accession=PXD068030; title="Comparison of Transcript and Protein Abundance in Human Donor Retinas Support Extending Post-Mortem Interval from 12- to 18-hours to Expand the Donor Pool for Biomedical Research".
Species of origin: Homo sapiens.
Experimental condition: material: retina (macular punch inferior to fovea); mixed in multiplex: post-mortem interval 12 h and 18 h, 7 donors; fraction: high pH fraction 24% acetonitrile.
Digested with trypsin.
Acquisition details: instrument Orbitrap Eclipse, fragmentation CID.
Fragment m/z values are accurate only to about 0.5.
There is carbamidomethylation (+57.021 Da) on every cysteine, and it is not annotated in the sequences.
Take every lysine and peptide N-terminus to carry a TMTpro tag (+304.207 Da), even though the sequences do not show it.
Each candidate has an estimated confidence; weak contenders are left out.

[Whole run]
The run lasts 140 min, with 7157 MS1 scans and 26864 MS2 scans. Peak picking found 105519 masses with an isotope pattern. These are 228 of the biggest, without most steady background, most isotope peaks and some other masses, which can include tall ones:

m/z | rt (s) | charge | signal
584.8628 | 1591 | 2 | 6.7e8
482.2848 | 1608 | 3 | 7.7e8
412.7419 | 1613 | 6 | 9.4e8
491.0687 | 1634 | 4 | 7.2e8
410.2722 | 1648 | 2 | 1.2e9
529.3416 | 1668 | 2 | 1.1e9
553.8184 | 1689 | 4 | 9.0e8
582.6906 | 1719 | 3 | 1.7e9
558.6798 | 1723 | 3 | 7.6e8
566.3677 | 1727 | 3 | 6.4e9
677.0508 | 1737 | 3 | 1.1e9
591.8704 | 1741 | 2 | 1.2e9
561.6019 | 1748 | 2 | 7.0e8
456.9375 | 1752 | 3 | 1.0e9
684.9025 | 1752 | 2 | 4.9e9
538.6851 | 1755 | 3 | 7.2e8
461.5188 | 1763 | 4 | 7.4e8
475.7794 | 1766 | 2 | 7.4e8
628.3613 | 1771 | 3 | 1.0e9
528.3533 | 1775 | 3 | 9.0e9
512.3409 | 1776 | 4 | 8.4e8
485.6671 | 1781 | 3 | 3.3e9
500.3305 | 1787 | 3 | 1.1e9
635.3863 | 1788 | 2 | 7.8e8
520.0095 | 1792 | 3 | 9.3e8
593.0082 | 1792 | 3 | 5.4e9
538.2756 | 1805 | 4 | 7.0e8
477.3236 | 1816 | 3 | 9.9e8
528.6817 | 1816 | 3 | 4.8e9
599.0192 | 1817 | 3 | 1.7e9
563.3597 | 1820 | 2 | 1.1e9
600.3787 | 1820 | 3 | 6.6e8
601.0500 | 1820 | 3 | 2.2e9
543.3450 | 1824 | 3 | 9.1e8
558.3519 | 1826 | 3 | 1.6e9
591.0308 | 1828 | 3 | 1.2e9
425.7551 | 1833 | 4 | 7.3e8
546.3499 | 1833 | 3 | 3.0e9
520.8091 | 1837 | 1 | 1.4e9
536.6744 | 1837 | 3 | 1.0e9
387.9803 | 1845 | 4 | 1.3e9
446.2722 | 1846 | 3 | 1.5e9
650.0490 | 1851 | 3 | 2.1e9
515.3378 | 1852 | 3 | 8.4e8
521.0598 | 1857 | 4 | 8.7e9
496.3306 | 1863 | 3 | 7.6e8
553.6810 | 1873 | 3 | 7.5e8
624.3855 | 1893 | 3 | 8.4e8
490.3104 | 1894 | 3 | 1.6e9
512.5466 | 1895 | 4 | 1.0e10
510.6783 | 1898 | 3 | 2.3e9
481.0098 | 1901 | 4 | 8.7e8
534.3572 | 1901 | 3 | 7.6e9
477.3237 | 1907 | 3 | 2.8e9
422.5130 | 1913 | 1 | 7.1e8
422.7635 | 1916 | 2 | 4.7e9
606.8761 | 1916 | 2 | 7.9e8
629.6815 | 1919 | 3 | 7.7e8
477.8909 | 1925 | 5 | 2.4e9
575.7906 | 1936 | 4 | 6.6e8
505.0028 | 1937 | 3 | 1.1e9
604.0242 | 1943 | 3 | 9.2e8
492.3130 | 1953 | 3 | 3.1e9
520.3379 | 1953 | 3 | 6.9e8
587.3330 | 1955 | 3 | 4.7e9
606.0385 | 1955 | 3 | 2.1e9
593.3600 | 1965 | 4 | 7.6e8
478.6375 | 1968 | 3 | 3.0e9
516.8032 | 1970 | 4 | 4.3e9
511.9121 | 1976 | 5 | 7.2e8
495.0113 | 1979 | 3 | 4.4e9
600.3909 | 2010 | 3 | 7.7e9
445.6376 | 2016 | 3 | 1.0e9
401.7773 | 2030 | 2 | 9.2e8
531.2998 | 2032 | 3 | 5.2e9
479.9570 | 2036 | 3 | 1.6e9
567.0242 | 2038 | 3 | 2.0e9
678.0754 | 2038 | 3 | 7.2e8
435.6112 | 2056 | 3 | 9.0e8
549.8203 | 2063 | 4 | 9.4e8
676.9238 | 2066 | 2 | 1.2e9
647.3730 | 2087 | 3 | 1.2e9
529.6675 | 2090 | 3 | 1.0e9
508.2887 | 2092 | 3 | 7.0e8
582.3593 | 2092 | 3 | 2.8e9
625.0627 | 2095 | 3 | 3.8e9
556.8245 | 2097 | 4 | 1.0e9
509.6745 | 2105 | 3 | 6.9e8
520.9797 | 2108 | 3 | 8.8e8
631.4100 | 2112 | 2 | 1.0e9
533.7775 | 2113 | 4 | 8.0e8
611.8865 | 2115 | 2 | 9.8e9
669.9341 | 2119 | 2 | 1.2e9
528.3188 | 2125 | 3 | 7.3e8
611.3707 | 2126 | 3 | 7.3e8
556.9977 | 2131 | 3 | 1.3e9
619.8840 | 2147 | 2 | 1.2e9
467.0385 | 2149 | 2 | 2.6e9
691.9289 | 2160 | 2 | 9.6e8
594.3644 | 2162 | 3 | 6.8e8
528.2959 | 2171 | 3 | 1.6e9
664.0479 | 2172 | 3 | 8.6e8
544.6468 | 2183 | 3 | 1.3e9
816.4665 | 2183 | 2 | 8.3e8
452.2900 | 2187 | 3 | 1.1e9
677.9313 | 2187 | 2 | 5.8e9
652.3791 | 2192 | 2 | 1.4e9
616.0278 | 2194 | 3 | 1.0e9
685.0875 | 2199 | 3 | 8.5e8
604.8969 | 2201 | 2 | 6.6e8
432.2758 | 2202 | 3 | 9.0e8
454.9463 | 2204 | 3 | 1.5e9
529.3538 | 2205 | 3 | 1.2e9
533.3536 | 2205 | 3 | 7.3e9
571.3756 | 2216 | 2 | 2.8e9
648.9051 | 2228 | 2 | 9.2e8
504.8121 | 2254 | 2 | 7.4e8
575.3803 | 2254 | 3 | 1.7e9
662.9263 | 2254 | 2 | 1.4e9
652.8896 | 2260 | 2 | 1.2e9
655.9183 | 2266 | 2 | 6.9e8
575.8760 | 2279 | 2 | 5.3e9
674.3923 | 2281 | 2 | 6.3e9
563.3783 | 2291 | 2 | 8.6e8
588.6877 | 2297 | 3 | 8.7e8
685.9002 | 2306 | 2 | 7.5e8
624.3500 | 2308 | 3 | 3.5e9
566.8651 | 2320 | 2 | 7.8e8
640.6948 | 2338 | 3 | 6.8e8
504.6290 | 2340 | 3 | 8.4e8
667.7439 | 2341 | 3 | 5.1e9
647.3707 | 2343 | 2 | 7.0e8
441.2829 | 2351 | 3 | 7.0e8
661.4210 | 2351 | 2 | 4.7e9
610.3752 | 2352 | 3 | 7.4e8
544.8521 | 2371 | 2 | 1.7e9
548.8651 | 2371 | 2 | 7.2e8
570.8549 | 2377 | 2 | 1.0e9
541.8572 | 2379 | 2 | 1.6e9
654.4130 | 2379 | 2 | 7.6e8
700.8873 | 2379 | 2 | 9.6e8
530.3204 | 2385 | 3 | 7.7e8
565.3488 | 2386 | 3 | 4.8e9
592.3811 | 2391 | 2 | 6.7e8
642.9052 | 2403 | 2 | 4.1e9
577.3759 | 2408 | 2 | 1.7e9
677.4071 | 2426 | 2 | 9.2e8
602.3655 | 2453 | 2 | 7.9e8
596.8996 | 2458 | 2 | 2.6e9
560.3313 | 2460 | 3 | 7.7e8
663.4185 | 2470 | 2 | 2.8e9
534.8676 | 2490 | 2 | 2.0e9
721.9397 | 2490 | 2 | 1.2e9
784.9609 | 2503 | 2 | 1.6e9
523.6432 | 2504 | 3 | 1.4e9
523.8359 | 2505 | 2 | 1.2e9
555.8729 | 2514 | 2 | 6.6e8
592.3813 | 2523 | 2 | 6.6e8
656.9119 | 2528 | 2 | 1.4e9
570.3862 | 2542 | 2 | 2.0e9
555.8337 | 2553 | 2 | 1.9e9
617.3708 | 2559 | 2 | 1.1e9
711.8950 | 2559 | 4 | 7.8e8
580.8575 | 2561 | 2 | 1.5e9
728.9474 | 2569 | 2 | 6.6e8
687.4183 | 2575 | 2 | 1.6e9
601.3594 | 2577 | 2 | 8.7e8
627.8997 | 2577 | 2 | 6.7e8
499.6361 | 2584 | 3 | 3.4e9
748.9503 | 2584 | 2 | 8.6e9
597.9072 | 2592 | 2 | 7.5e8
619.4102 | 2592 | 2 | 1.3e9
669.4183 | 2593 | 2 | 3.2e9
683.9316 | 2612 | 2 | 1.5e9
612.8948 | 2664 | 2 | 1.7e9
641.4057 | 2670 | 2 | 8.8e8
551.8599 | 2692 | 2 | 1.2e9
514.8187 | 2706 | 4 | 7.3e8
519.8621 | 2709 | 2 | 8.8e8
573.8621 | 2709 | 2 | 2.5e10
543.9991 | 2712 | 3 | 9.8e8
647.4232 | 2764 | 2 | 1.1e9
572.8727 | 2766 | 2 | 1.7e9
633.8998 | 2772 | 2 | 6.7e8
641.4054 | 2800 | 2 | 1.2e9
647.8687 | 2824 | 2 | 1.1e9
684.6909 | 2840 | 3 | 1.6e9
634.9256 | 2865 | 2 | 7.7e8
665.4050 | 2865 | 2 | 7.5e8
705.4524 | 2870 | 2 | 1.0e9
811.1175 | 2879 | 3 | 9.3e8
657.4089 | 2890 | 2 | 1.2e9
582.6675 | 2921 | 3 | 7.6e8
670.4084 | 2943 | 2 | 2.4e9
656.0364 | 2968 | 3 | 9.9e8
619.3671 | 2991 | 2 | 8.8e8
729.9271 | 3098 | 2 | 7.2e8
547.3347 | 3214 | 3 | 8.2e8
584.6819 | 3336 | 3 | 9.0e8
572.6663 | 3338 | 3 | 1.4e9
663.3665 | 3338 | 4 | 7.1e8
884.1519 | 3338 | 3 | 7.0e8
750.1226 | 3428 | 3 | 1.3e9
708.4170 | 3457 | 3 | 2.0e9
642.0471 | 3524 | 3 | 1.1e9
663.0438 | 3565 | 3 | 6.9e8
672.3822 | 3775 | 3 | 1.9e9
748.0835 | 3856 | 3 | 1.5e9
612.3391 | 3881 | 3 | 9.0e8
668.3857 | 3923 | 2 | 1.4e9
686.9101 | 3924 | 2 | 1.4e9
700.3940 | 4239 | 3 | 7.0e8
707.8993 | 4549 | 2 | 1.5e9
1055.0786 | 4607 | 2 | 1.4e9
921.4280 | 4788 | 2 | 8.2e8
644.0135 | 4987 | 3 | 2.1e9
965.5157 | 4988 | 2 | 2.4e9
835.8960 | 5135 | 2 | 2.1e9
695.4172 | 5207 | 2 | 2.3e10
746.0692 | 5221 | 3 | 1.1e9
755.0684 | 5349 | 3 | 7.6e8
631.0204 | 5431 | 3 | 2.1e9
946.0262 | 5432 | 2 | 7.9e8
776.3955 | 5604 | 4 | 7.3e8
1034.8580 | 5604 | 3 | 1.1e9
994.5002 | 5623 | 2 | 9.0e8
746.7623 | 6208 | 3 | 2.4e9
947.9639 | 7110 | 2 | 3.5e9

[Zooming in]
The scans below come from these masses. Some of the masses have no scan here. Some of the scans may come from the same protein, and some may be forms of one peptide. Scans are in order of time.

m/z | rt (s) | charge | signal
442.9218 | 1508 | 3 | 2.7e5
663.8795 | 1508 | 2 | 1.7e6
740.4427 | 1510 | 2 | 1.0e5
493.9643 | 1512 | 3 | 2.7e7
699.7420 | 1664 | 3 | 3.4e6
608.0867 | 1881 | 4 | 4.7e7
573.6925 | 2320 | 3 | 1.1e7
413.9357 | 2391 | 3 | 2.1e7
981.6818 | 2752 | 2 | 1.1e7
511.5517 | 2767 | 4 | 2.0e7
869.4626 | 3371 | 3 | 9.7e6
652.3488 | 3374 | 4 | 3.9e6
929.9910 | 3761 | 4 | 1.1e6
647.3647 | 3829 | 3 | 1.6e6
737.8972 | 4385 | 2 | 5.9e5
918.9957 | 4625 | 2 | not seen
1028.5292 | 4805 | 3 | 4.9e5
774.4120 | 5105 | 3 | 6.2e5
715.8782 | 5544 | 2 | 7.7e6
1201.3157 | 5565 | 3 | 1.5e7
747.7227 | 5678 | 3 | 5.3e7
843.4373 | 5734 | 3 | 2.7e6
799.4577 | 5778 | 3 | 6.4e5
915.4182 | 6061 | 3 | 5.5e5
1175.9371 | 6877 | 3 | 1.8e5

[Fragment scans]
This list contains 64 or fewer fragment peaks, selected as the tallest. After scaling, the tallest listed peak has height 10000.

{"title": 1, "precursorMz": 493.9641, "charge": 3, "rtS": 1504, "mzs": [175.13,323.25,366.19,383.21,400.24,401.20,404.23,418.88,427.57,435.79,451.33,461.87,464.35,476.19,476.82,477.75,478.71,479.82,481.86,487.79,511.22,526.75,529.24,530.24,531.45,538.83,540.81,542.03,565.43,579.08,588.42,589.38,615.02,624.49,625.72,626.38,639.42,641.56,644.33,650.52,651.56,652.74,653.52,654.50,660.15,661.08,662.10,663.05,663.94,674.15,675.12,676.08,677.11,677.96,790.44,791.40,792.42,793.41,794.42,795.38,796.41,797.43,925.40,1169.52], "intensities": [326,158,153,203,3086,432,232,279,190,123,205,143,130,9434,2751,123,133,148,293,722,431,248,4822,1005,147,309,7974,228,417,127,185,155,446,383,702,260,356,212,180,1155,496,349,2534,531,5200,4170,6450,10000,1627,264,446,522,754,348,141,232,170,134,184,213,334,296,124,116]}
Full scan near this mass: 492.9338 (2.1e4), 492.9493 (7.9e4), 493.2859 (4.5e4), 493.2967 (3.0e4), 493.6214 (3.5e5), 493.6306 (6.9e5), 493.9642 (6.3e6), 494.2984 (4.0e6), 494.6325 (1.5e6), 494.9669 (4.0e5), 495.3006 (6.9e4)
Proposed sequence: VKDEPQR (very likely)
Source protein: Non-histone chromosomal protein HMG-17 (HMGN2, P05204) (or a close relative)
Fragment matches: y1 (175.13) | y3-NH3 (383.21) | y3 (400.24) | y3 13C (401.20) | b1 (404.23) | b2(2+) (418.88) | b3(2+) (476.19) | y4-H2O (511.22) | y4 (529.24) | y4 13C (530.24) | y6(2+) (538.83) | b4(2+) (540.81) | y5-H2O (626.38) | y5 (644.33) | b6(2+) (653.52)

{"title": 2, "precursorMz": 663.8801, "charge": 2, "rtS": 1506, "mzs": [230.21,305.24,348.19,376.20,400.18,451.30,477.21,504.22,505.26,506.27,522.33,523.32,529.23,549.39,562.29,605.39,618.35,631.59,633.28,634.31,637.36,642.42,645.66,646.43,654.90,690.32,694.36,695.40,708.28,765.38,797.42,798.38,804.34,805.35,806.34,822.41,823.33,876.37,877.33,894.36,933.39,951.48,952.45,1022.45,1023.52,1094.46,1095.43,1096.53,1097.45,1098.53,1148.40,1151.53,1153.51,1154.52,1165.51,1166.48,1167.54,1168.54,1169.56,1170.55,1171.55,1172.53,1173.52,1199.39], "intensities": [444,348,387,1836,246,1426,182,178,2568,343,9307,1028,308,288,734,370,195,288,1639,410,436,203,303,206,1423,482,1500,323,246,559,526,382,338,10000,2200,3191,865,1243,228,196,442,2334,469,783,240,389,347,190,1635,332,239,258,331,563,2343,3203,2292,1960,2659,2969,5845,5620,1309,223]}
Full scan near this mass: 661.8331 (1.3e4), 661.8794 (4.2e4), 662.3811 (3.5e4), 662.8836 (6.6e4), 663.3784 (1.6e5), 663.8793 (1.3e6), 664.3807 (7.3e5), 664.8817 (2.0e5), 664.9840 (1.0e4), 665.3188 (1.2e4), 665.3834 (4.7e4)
Proposed sequence: AEGAGDAK (near certain)
Source protein: Non-histone chromosomal protein HMG-17 (HMGN2, P05204)
Fragment matches: a1 (348.19) | b1 (376.20) | y1 (451.30) | a2 (477.21) | y2-H2O (504.22) | b2 (505.26) | b2 13C (506.27) | y2 (522.33) | y2 13C (523.32) | b3 (562.29) | a4 (605.39) | b4 (633.28) | b4 13C (634.31) | y3 (637.36) | precursor-H2O(2+) (654.90) | b5 (690.32) | y4 (694.36) | y4 13C (695.40) | y5 (765.38) | y6-H2O (804.34) | b6 (805.35) | b6 13C (806.34) | y6 (822.41) | y6 13C (823.33) | b7 (876.37) | b7 13C (877.33) | y7-H2O (933.39) | y7 (951.48) | y7 13C (952.45)

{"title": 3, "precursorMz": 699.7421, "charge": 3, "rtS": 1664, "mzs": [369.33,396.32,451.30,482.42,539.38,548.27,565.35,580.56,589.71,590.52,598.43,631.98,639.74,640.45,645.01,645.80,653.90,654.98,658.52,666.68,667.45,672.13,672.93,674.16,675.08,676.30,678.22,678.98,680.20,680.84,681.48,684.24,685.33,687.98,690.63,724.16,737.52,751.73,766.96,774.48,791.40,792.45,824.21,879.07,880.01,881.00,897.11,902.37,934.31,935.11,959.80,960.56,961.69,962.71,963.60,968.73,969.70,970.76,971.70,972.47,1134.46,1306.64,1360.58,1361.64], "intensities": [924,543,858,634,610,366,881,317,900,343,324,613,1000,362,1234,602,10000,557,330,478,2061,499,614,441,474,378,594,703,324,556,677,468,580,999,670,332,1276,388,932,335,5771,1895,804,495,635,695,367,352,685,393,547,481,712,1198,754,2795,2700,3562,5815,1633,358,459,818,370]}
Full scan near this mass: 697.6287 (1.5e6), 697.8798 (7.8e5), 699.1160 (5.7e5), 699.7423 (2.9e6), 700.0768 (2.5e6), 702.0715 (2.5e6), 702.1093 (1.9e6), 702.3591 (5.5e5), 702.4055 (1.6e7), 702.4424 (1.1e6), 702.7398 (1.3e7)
Proposed sequence: KPENTQPENK (near certain)
Source protein: Centrosomal protein of 97 kDa (CEP97, Q8IW35)
Fragment matches: b1(2+) (369.33) | y4(2+) (396.32) | y1 (451.30) | b3(2+) (482.42) | b4(2+) (539.38) | y2 (565.35) | b5(2+) (589.71) | b6-H2O(2+) (645.01) | b6(2+) (653.90) | y9(2+) (680.84) | b1 (737.52) | b8(2+) (766.96) | y4-NH3 (774.48) | y4 (791.40) | y4 13C (792.45) | b9(2+) (824.21) | y9 (1360.58) | y9 13C (1361.64)

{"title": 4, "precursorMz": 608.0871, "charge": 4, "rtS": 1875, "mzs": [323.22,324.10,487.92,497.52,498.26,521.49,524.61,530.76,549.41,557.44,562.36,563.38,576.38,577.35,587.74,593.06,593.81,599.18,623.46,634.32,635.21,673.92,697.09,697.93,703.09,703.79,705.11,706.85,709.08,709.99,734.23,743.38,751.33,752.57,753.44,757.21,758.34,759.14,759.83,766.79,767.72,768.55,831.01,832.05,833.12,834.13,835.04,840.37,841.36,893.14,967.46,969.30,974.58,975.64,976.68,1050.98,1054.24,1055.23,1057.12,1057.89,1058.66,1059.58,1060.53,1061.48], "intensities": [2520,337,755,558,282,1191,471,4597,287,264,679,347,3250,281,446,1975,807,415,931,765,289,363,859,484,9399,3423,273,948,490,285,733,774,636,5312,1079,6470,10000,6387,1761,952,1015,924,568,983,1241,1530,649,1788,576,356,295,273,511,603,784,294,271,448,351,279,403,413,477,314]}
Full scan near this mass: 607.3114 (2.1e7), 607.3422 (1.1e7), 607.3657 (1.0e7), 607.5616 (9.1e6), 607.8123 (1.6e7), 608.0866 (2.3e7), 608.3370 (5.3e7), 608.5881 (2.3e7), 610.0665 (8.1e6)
Proposed sequence: not identified

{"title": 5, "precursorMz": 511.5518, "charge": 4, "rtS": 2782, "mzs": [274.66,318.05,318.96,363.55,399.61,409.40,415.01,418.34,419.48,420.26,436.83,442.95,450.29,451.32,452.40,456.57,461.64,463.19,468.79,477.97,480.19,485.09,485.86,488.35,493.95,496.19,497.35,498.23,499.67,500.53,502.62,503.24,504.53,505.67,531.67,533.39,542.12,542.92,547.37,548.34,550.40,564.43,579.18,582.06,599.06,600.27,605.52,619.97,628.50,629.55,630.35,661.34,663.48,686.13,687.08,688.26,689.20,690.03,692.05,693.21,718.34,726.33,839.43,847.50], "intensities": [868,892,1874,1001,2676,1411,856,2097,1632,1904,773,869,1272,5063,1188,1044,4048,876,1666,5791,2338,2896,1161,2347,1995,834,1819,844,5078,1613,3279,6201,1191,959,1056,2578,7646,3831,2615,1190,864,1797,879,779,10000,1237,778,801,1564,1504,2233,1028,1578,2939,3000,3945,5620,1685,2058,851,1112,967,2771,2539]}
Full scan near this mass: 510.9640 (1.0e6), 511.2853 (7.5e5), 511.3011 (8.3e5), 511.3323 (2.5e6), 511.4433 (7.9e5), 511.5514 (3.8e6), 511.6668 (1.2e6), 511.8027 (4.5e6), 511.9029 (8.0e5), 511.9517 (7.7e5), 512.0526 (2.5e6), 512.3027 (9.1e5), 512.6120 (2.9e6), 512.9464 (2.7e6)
Proposed sequence: LENGELEHIRPK (near certain)
Source protein: Platelet-activating factor acetylhydrolase IB subunit alpha1 (PAFAH1B3, Q15102)
Fragment matches: b1 (418.34) | y8-H2O(3+) (436.83) | y1 (451.32) | y1 13C (452.40) | y9(3+) (461.64) | y5(2+) (477.97) | b10(3+) or y10(3+) (499.67) | y6(2+) (542.12) | b2 (547.37) | y7(2+) (599.06) | b3 (661.34) | y8(2+) (663.48) | y9(2+) (692.05) | b4 (718.34) | b5 (847.50)

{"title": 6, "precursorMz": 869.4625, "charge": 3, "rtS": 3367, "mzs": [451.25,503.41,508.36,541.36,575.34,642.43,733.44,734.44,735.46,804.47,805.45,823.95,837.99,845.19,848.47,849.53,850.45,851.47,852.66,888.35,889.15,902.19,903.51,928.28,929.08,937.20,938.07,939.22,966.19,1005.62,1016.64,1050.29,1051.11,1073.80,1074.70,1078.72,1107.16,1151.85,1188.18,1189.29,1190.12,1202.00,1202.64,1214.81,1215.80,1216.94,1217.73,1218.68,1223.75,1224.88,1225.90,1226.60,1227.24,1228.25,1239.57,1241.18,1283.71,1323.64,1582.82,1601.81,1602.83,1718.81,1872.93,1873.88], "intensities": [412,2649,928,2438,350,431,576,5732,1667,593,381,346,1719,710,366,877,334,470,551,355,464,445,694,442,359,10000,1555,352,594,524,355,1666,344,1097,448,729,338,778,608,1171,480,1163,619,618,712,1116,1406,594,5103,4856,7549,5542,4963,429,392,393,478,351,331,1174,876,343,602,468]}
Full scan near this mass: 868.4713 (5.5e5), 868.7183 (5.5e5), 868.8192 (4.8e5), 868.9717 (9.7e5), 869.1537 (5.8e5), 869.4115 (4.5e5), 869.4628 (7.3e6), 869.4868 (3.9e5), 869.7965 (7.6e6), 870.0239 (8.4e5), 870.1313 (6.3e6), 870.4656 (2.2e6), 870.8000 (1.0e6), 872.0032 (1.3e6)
Proposed sequence: GVNTGAVGSYIYDRDPEGK (near certain)
Source protein: Cysteine-rich protein 2 (CRIP2, P52943)
Fragment matches: y1 (451.25) | y6(2+) (503.41) | y2 (508.36) | b3 (575.34) | y8(2+) (642.43) | b5 (733.44) | y4 (734.44) | y4 13C (735.46) | b6 (804.47) | b6 13C (805.45) | y11(2+) (823.95) | y5 (849.53) | y5 13C (850.45) | y12(2+) (852.66) | y13(2+) (902.19) | b7 (903.51) | b15(2+) (937.20) | y15(2+) (966.19) | y6 (1005.62) | y16(2+) (1016.64) | b17(2+) (1050.29) | y17(2+) (1073.80) | b18(2+) (1078.72) | y8 (1283.71) | b11 (1323.64) | b13 (1601.81) | b13 13C (1602.83) | b15 (1872.93)

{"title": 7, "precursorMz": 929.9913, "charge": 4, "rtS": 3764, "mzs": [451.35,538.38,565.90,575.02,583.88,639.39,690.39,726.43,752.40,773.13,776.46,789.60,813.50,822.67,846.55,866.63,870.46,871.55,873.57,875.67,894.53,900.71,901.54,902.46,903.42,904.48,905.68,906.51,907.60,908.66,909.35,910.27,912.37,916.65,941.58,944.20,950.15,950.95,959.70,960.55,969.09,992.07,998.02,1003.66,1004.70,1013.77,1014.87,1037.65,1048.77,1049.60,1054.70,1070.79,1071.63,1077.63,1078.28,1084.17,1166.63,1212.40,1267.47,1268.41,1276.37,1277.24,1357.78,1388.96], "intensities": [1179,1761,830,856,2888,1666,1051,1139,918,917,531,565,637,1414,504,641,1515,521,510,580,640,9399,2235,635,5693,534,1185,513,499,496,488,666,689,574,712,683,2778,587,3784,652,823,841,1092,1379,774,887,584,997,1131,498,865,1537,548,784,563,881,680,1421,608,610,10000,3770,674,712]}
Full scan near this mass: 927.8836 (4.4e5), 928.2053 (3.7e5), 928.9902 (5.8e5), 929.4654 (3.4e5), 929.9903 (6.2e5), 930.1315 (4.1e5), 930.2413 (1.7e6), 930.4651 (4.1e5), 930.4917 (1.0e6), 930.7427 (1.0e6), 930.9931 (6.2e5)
Proposed sequence: IQVMVQPSEDIVRPENGPEQPQAGSSTSK (near certain)
Source protein: Sodium- and chloride-dependent GABA transporter 1 (SLC6A1, P30531)
Fragment matches: y1 (451.35) | y2 (538.38) | y9(2+) (583.88) | y3 (639.39) | y4 (726.43) | b11(2+) (773.13) | b4 (776.46) | y13(2+) (789.60) | y5 (813.50) | b12(2+) (822.67) | y14(2+) (846.55) | y6 (870.46) | y6 13C (871.55) | b5 (875.67) | b13(2+) (900.71) | y23(3+) (905.68) | y7 (941.58) | y16(2+) (959.70) | b6 (1003.66) | b15(2+) (1013.77) | y17(2+) (1037.65) | b16(2+) (1070.79) | y9 (1166.63) | b19(2+) (1212.40) | b20(2+) (1276.37) | y23(2+) (1357.78) | b22(2+) (1388.96)

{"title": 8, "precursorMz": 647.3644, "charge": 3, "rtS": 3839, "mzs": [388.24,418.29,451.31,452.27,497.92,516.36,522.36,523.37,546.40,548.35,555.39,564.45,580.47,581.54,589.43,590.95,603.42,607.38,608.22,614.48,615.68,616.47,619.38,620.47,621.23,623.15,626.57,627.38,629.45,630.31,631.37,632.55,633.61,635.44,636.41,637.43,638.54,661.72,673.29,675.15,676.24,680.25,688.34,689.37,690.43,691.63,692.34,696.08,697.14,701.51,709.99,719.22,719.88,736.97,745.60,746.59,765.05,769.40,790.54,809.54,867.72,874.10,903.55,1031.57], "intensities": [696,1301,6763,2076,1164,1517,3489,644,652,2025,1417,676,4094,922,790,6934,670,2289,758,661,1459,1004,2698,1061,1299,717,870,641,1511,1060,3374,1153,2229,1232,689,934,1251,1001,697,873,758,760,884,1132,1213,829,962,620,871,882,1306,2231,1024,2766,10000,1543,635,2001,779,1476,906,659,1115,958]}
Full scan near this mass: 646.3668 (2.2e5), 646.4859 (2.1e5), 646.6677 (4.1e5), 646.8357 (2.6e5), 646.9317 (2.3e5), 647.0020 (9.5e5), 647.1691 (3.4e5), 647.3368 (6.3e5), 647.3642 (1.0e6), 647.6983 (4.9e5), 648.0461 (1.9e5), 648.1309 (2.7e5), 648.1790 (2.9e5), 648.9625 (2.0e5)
Proposed sequence: LEQDLQQMQAK (very likely)
Source protein: Nucleoprotein TPR (TPR, P12270)
Fragment matches: b1 (418.29) | y1 (451.31) | b6(2+) (516.36) | y2 (522.36) | y2 13C (523.37) | b7(2+) (580.47) | y8(2+) (633.61) | b9(2+) (709.99) | b10(2+) (745.60) | b4 (790.54) | b5 (903.55) | b6 (1031.57)

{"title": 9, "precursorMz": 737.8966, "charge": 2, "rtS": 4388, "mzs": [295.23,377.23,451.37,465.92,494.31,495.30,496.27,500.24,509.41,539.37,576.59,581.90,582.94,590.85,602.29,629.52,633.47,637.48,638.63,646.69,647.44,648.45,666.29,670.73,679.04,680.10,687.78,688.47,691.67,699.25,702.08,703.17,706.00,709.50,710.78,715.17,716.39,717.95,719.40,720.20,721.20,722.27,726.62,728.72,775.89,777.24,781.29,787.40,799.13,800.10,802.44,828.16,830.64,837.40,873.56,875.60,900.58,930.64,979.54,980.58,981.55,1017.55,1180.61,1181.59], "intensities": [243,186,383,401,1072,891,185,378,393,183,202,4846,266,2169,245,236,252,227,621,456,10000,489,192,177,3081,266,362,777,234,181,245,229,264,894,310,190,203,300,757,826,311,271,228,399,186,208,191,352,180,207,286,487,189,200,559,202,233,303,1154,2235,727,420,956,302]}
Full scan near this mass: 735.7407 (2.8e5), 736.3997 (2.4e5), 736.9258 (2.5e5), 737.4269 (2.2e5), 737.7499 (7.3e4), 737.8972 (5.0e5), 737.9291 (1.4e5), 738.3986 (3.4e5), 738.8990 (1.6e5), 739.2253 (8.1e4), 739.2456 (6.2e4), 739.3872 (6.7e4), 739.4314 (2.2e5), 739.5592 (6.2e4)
Proposed sequence: GVNIGGAGSYIY (very likely)
Source protein: Cysteine-rich protein 2 (CRIP2, P52943)
Fragment matches: y2 (295.23) | y5 (602.29) | b4 (688.47) | y8 (787.40) | b6 (802.44) | b7 (873.56) | y9 (900.58) | b8 (930.64) | b9 (1017.55) | b10 (1180.61) | b10 13C (1181.59)

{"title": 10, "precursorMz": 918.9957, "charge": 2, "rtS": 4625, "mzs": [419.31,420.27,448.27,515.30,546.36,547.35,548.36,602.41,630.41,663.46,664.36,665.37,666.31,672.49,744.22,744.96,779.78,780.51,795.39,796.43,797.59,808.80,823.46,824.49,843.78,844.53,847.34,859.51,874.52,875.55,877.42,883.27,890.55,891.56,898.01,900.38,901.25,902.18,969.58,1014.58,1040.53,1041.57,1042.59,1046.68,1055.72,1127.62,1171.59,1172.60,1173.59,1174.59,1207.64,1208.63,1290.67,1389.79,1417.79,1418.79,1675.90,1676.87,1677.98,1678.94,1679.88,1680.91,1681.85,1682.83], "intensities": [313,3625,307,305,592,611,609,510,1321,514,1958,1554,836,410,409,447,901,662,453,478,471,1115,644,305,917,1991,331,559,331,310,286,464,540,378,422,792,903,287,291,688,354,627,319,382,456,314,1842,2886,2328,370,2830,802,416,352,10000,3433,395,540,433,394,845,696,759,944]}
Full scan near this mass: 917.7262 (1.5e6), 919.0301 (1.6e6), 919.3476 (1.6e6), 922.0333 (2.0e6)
Proposed sequence: DPLPSAELYVLCR (near certain)
Source protein: Probable bifunctional dTTP/UTP pyrophosphatase/methyltransferase protein (ASMTL, O95671)
Fragment matches: b1 (420.27) | y3 (448.27) | y4 (547.35) | a3 (602.41) | b3 (630.41) | b5-H2O (796.43) | y6 (823.46) | y6 13C (824.49) | b7 (1014.58) | b8 (1127.62) | y10 (1207.64) | y10 13C (1208.63) | b9 (1290.67) | b10 (1389.79) | y12 (1417.79) | y12 13C (1418.79)

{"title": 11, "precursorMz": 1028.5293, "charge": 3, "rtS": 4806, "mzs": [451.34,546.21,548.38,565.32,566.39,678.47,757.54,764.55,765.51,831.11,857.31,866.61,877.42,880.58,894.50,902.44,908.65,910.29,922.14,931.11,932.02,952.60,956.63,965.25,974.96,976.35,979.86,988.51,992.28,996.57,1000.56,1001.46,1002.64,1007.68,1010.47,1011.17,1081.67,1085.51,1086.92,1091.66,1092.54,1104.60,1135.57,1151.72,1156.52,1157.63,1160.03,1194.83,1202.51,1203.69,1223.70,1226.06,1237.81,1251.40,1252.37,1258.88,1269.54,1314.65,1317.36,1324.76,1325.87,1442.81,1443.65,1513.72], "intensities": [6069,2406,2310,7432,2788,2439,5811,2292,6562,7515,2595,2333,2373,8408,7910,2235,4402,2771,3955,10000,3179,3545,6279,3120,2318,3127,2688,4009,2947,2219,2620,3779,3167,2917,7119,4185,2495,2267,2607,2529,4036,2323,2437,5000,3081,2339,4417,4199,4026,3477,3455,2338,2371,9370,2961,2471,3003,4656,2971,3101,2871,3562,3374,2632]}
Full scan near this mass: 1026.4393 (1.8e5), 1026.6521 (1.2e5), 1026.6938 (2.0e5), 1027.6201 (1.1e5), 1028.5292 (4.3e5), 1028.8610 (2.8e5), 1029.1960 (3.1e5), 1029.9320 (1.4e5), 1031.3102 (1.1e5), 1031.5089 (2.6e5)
Proposed sequence: TSTSNVEQYQAM[+15.9949]VTSLEESLNK (near certain)
Source protein: Nucleoprotein TPR (TPR, P12270)
Fragment matches: y1 (451.34) | y2-NH3 (548.38) | y2 (565.32) | y3 (678.47) | b11(2+) (757.54) | y4 (765.51) | b12(2+) (831.11) | b6-NH3 or y5-NH3 (877.42) | b13(2+) (880.58) | y5 or b6 (894.50) | b14-H2O(2+) (922.14) | b14(2+) (931.11) | b15(2+) (974.96) | b18(2+) (1160.03) | b19-H2O(2+) (1194.83) | y18(2+) (1202.51) | y8 (1223.70) | b9 (1314.65) | b21(2+) (1317.36) | y9 (1324.76) | y9 13C (1325.87) | b10 (1442.81) | b10 13C (1443.65) | b11 (1513.72)

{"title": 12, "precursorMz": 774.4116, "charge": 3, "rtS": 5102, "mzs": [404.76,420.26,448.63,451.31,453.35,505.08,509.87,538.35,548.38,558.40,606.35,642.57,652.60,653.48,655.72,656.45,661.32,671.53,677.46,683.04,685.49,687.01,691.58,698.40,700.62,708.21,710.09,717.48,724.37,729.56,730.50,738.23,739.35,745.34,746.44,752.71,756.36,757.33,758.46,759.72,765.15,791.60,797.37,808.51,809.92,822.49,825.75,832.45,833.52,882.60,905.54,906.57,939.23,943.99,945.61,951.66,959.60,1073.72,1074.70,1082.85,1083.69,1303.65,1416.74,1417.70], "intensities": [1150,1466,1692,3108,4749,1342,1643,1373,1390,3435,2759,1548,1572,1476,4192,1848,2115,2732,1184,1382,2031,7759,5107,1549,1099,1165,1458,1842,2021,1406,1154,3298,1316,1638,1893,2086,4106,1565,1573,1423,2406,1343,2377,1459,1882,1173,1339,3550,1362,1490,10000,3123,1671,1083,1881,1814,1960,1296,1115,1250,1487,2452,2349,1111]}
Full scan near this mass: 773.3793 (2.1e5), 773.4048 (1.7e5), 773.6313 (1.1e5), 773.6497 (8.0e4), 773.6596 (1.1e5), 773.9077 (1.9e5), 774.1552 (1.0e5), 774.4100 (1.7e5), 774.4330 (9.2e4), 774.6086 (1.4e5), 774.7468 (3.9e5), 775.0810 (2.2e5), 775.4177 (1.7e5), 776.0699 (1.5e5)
Proposed sequence: DWPELQDDIPHILAQAR (near certain)
Source protein: NACHT, LRR and PYD domains-containing protein 2 (NLRP2, Q9NX02)
Fragment matches: y7(2+) (404.76) | b1 (420.26) | y8(2+) (453.35) | y9(2+) (509.87) | y5 (558.40) | b2 (606.35) | b8(2+) (652.60) | y6 (671.53) | b3-H2O (685.49) | y13(2+) (745.34) | y7 (808.51) | y14(2+) (809.92) | b4 (832.45) | b4 13C (833.52) | b12(2+) (882.60) | y8 (905.54) | y8 13C (906.57) | b13(2+) (939.23) | b5 (945.61) | y16(2+) (951.66) | b8 (1303.65) | b9 (1416.74) | b9 13C (1417.70)

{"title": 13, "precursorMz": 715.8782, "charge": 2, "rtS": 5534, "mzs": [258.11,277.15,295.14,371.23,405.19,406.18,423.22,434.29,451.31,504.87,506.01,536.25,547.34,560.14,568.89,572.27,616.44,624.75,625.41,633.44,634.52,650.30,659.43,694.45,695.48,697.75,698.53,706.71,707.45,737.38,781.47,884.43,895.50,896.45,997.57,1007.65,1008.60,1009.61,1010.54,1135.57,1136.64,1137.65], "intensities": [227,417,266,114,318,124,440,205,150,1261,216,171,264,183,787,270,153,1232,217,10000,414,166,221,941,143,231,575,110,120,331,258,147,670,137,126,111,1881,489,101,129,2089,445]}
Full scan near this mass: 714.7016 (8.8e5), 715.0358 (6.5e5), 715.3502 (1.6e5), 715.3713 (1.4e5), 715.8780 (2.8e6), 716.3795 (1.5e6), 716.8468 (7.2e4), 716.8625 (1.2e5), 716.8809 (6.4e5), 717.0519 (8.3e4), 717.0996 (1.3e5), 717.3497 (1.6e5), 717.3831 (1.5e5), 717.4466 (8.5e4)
Proposed sequence: ELFSNLQEF (near certain)
Source protein: Thiol S-methyltransferase TMT1A (TMT1A, Q9H8H3)
Fragment matches: y2-H2O (277.15) | y2 (295.14) | y3-H2O (405.19) | y3 (423.22) | b1 (434.29) | b2 (547.34) | y5-NH3 or b8(2+) (633.44) | b3 (694.45) | b3 13C (695.48) | y6 (737.38) | b4 (781.47) | b5 (895.50) | b5 13C (896.45) | b6 (1008.60) | b6 13C (1009.61) | b7 (1136.64) | b7 13C (1137.65)

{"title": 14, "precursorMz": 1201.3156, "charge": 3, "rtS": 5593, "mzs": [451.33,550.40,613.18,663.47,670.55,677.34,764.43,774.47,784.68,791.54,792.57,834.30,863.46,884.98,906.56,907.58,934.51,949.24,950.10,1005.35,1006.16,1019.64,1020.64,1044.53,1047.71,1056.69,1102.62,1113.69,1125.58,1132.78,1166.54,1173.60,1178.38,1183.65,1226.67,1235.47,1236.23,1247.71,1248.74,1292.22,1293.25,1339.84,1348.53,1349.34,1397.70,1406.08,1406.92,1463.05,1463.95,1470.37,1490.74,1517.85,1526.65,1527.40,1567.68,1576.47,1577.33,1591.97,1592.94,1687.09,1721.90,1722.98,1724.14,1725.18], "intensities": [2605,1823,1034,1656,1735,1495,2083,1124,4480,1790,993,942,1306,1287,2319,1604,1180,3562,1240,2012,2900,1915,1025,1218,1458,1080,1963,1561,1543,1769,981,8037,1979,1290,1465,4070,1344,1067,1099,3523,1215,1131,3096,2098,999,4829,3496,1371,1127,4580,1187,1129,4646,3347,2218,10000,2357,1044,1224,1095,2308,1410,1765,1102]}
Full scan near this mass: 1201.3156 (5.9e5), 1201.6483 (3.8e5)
Proposed sequence: Q[+0.9840]EDKDDLDVTELTNEDLLDQLVK (toss-up) / QEDKDDLDVTELTN[+0.9840]EDLLDQLVK (long shot)
Positional isomers that this scan does not fully resolve.
Source protein: Lamina-associated polypeptide 2, isoform alpha (TMPO, P42166), if the peptide is right
Fragment matches (top candidate): y1 (451.33) | y2 (550.40) | y3 (663.47) | y4-NH3 (774.47) | b8(2+) (784.68) | y4 (791.54) | y4 13C (792.57) | b10(2+) (884.98) | y5 (906.56) | y5 13C (907.58) | b11(2+) (949.24) | b12(2+) (1006.16) | y6 (1019.64) | y6 13C (1020.64) | b13-H2O(2+) (1047.71) | b13(2+) (1056.69) | b14(2+) (1113.69) | y7 (1132.78) | b15(2+) (1178.38) | b16-H2O(2+) (1226.67) | b16(2+) (1235.47) | y8 (1247.71) | b17(2+) (1292.22) | b18-H2O(2+) (1339.84) | b18(2+) (1348.53) | b19(2+) (1406.08) | y20(2+) (1463.05) | b20(2+) (1470.37) | y10 (1490.74) | b21-H2O(2+) (1517.85) | b21(2+) (1526.65) | b22(2+) (1576.47) | y11 (1591.97) | y11 13C (1592.94)

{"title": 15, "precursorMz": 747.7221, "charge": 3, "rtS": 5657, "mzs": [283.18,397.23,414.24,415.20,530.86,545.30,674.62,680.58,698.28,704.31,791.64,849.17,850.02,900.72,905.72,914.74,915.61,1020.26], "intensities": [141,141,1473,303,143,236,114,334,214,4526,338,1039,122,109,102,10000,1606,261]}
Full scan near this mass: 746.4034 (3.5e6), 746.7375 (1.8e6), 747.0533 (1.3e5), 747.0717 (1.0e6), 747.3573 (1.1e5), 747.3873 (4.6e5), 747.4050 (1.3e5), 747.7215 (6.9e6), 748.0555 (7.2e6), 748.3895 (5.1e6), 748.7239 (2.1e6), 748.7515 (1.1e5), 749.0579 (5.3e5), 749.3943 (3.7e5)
Proposed sequence: VADALTNAVAHVDDMPNAL (toss-up)
Source protein: Hemoglobin subunit alpha (HBA1, P69905) (or a close relative), if the peptide is right
Fragment matches: y4 (414.24) | y4 13C (415.20) | y5 (545.30) | b13(2+) (791.64) | b14(2+) (849.17) | b15(2+) (914.74) | b17(2+) (1020.26)

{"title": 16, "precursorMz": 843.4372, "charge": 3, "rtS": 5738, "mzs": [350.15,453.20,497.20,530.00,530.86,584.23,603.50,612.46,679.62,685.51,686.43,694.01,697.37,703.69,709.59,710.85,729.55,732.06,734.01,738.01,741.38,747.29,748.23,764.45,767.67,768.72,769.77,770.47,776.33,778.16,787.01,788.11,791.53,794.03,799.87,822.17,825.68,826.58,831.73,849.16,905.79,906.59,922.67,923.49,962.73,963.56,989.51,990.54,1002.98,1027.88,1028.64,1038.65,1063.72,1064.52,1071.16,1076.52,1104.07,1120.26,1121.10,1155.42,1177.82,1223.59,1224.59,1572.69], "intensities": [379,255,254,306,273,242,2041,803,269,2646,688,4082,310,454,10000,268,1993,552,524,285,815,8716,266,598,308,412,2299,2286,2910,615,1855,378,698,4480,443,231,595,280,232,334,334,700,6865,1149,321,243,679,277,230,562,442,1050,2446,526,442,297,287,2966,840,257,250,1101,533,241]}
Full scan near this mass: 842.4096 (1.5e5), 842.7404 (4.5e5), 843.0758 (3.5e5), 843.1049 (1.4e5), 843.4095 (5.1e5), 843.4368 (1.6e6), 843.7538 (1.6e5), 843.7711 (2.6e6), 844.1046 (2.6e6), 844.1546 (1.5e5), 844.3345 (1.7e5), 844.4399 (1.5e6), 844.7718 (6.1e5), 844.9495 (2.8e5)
Proposed sequence: VADALTNAVAHVDDM[+15.9949]PNALSAL (toss-up)
Source protein: Hemoglobin subunit alpha (HBA1, P69905) (or a close relative), if the peptide is right
Fragment matches: y7 or y13(2+) (685.51) | b12(2+) (734.01) | y15(2+) (770.47) | b13(2+) (791.53) | b14(2+) (849.16) | b15(2+) (922.67) | b7 (989.51) | b7 13C (990.54) | b18(2+) (1063.72) | b19(2+) (1120.26)

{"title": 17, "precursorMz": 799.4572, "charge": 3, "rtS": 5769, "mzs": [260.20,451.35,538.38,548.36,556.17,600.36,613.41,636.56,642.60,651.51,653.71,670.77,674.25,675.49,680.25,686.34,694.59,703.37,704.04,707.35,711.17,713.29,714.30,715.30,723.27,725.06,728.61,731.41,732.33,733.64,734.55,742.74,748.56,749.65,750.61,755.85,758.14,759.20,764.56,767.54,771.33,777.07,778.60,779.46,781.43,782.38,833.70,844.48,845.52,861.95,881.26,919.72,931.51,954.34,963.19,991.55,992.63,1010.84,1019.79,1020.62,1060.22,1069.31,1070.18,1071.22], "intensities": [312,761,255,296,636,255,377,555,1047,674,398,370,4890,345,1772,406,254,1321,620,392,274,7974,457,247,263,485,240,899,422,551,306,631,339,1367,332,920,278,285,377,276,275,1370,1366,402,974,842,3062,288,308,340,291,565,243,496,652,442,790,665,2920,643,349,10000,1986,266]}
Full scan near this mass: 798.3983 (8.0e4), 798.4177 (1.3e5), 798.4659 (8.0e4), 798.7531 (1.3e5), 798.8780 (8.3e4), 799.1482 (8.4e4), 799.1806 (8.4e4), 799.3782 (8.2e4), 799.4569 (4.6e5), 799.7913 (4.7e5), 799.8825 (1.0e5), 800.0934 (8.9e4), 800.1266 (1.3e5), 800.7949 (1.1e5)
Proposed sequence: DKEPEVVFIGDSLVQL (near certain)
Source protein: Platelet-activating factor acetylhydrolase IB subunit alpha1 (PAFAH1B3, Q15102)
Fragment matches: y2 (260.20) | y6 (674.25) | b7(2+) (703.37) | y7-H2O or b14(3+) (713.29) | y7 (731.41) | y7 13C (732.33) | b8(2+) (777.07) | b9(2+) (833.70) | y8 (844.48) | b12(2+) (963.19) | y9 (991.55) | b13(2+) (1019.79) | b14(2+) (1069.31)

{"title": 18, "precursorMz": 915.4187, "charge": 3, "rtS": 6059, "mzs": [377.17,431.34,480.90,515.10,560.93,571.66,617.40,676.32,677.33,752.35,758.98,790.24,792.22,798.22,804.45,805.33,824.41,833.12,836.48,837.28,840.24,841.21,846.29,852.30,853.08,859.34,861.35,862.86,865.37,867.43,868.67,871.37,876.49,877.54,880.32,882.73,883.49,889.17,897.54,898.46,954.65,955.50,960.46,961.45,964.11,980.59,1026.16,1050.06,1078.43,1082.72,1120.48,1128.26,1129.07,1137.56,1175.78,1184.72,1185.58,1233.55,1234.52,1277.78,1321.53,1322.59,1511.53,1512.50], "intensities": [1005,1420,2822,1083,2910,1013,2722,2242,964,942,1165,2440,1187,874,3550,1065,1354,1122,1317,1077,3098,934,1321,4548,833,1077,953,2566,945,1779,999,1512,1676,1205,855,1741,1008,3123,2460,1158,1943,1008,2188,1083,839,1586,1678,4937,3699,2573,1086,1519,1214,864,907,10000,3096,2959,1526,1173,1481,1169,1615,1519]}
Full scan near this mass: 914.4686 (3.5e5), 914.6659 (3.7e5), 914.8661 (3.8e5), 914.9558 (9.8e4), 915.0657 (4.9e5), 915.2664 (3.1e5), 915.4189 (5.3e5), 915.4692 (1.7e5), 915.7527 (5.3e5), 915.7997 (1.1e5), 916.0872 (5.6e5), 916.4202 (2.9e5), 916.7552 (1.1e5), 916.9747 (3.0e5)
Proposed sequence: EQGGQGVCLPNYEATCWLWGD (very likely)
Source protein: IgGFc-binding protein (FCGBP, Q9Y6R7)
Fragment matches: y3 (377.17) | y5 or b4 (676.32) | b12(2+) or b5 (804.45) | b6 (861.35) | b7 (960.46) | b7 13C (961.45) | b8 (1120.48) | b17(2+) (1128.26) | y9 (1137.56) | b18(2+) (1184.72) | b9 (1233.55) | b9 13C (1234.52) | b19(2+) (1277.78) | y12 (1511.53) | y12 13C (1512.50)

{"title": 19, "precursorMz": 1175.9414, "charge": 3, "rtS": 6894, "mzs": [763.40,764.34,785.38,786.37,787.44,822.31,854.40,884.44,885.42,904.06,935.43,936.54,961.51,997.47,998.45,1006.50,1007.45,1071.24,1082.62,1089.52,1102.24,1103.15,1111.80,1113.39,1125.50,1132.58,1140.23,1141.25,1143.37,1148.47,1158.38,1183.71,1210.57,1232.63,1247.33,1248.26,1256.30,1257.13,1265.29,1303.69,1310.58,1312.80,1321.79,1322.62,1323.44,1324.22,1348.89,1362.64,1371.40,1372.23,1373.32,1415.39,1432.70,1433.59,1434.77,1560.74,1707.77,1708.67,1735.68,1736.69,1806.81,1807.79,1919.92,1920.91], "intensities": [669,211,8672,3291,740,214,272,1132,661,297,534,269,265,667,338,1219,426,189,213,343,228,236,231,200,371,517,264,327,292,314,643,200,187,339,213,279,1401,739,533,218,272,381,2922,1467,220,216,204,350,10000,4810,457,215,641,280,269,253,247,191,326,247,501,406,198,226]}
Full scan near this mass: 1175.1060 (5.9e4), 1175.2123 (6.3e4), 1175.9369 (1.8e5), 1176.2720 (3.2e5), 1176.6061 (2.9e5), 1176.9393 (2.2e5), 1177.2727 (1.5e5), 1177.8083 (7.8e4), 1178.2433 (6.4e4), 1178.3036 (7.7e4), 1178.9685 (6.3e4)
Proposed sequence: LM[+15.9949]VVGDAPESIQFVLDEDSYLVPELDGVR (near certain)
Source protein: Vacuolar protein sorting-associated protein 16 homolog (VPS16, Q9H269)
Fragment matches: b4 (763.40) | b4 13C (764.34) | y7 (785.38) | y7 13C (786.37) | y8 (884.44) | y8 13C (885.42) | b14(2+) (904.06) | b6 (935.43) | b6 13C (936.54) | y9 (997.47) | y9 13C (998.45) | b7 (1006.50) | b7 13C (1007.45) | b17(2+) (1082.62) | b19(2+) (1183.71) | b9 (1232.63) | b20-H2O(2+) (1256.30) | b21(2+) (1321.79) | y12 (1362.64) | b22(2+) (1371.40) | b11 (1432.70) | b11 13C (1433.59) | b12 (1560.74) | b13 (1707.77) | b13 13C (1708.67) | b14 (1806.81) | b14 13C (1807.79) | b15 (1919.92) | b15 13C (1920.91)

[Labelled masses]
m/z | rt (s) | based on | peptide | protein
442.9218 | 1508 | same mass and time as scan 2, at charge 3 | AEGAGDAK | HMGN2
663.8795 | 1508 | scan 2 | AEGAGDAK | HMGN2
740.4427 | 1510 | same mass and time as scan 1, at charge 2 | VKDEPQR | HMGN2 (or a close relative)
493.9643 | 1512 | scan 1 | VKDEPQR | HMGN2 (or a close relative)
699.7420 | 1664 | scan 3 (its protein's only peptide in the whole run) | KPENTQPENK | CEP97 (rests on one peptide)
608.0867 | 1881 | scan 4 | unknown | -
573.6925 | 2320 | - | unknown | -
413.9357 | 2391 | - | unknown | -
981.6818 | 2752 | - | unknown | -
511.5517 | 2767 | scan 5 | LENGELEHIRPK | PAFAH1B3
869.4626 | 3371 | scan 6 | GVNTGAVGSYIYDRDPEGK | CRIP2
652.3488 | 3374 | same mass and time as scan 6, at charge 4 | GVNTGAVGSYIYDRDPEGK | CRIP2
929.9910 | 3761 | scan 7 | IQVMVQPSEDIVRPENGPEQPQAGSSTSK | SLC6A1
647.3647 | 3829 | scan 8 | LEQDLQQMQAK | TPR
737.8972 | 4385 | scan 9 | GVNIGGAGSYIY | CRIP2
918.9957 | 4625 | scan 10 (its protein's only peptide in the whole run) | DPLPSAELYVLCR | ASMTL (rests on one peptide)
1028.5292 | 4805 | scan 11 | TSTSNVEQYQAM[+15.9949]VTSLEESLNK | TPR
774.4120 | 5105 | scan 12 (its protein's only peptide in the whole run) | DWPELQDDIPHILAQAR | NLRP2 (rests on one peptide)
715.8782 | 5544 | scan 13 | ELFSNLQEF | TMT1A
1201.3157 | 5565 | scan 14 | Q[+0.9840]EDKDDLDVTELTNEDLLDQLVK (only a guess) | TMPO, if the peptide is right
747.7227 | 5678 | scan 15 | VADALTNAVAHVDDMPNAL (uncertain) | HBA1 (or a close relative), if the peptide is right
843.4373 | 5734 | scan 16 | VADALTNAVAHVDDM[+15.9949]PNALSAL (uncertain) | HBA1 (or a close relative), if the peptide is right
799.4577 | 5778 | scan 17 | DKEPEVVFIGDSLVQL | PAFAH1B3
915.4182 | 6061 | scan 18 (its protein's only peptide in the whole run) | EQGGQGVCLPNYEATCWLWGD | FCGBP (rests on one peptide)
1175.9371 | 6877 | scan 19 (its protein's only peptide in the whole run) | LM[+15.9949]VVGDAPESIQFVLDEDSYLVPELDGVR | VPS16 (rests on one peptide)

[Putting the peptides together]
- Scans 1 and 2: 2 peptides of Non-histone chromosomal protein HMG-17 (HMGN2, P05204). These scans cover residues 17-23 and 83-90 of its 90 residues. 1 of the peptides could also come from a close relative.
- Scans 5 and 17: 2 peptides of Platelet-activating factor acetylhydrolase IB subunit alpha1 (PAFAH1B3, Q15102). These scans cover residues 36-51 and 84-95 of its 231 residues.
- Scans 6 and 9: 2 peptides of Cysteine-rich protein 2 (CRIP2, P52943). These scans cover residues 66-77 and 187-205 of its 208 residues.
- Scans 8 and 11: 2 peptides of Nucleoprotein TPR (TPR, P12270). These scans cover residues 957-978 and 1286-1296 of its 2363 residues.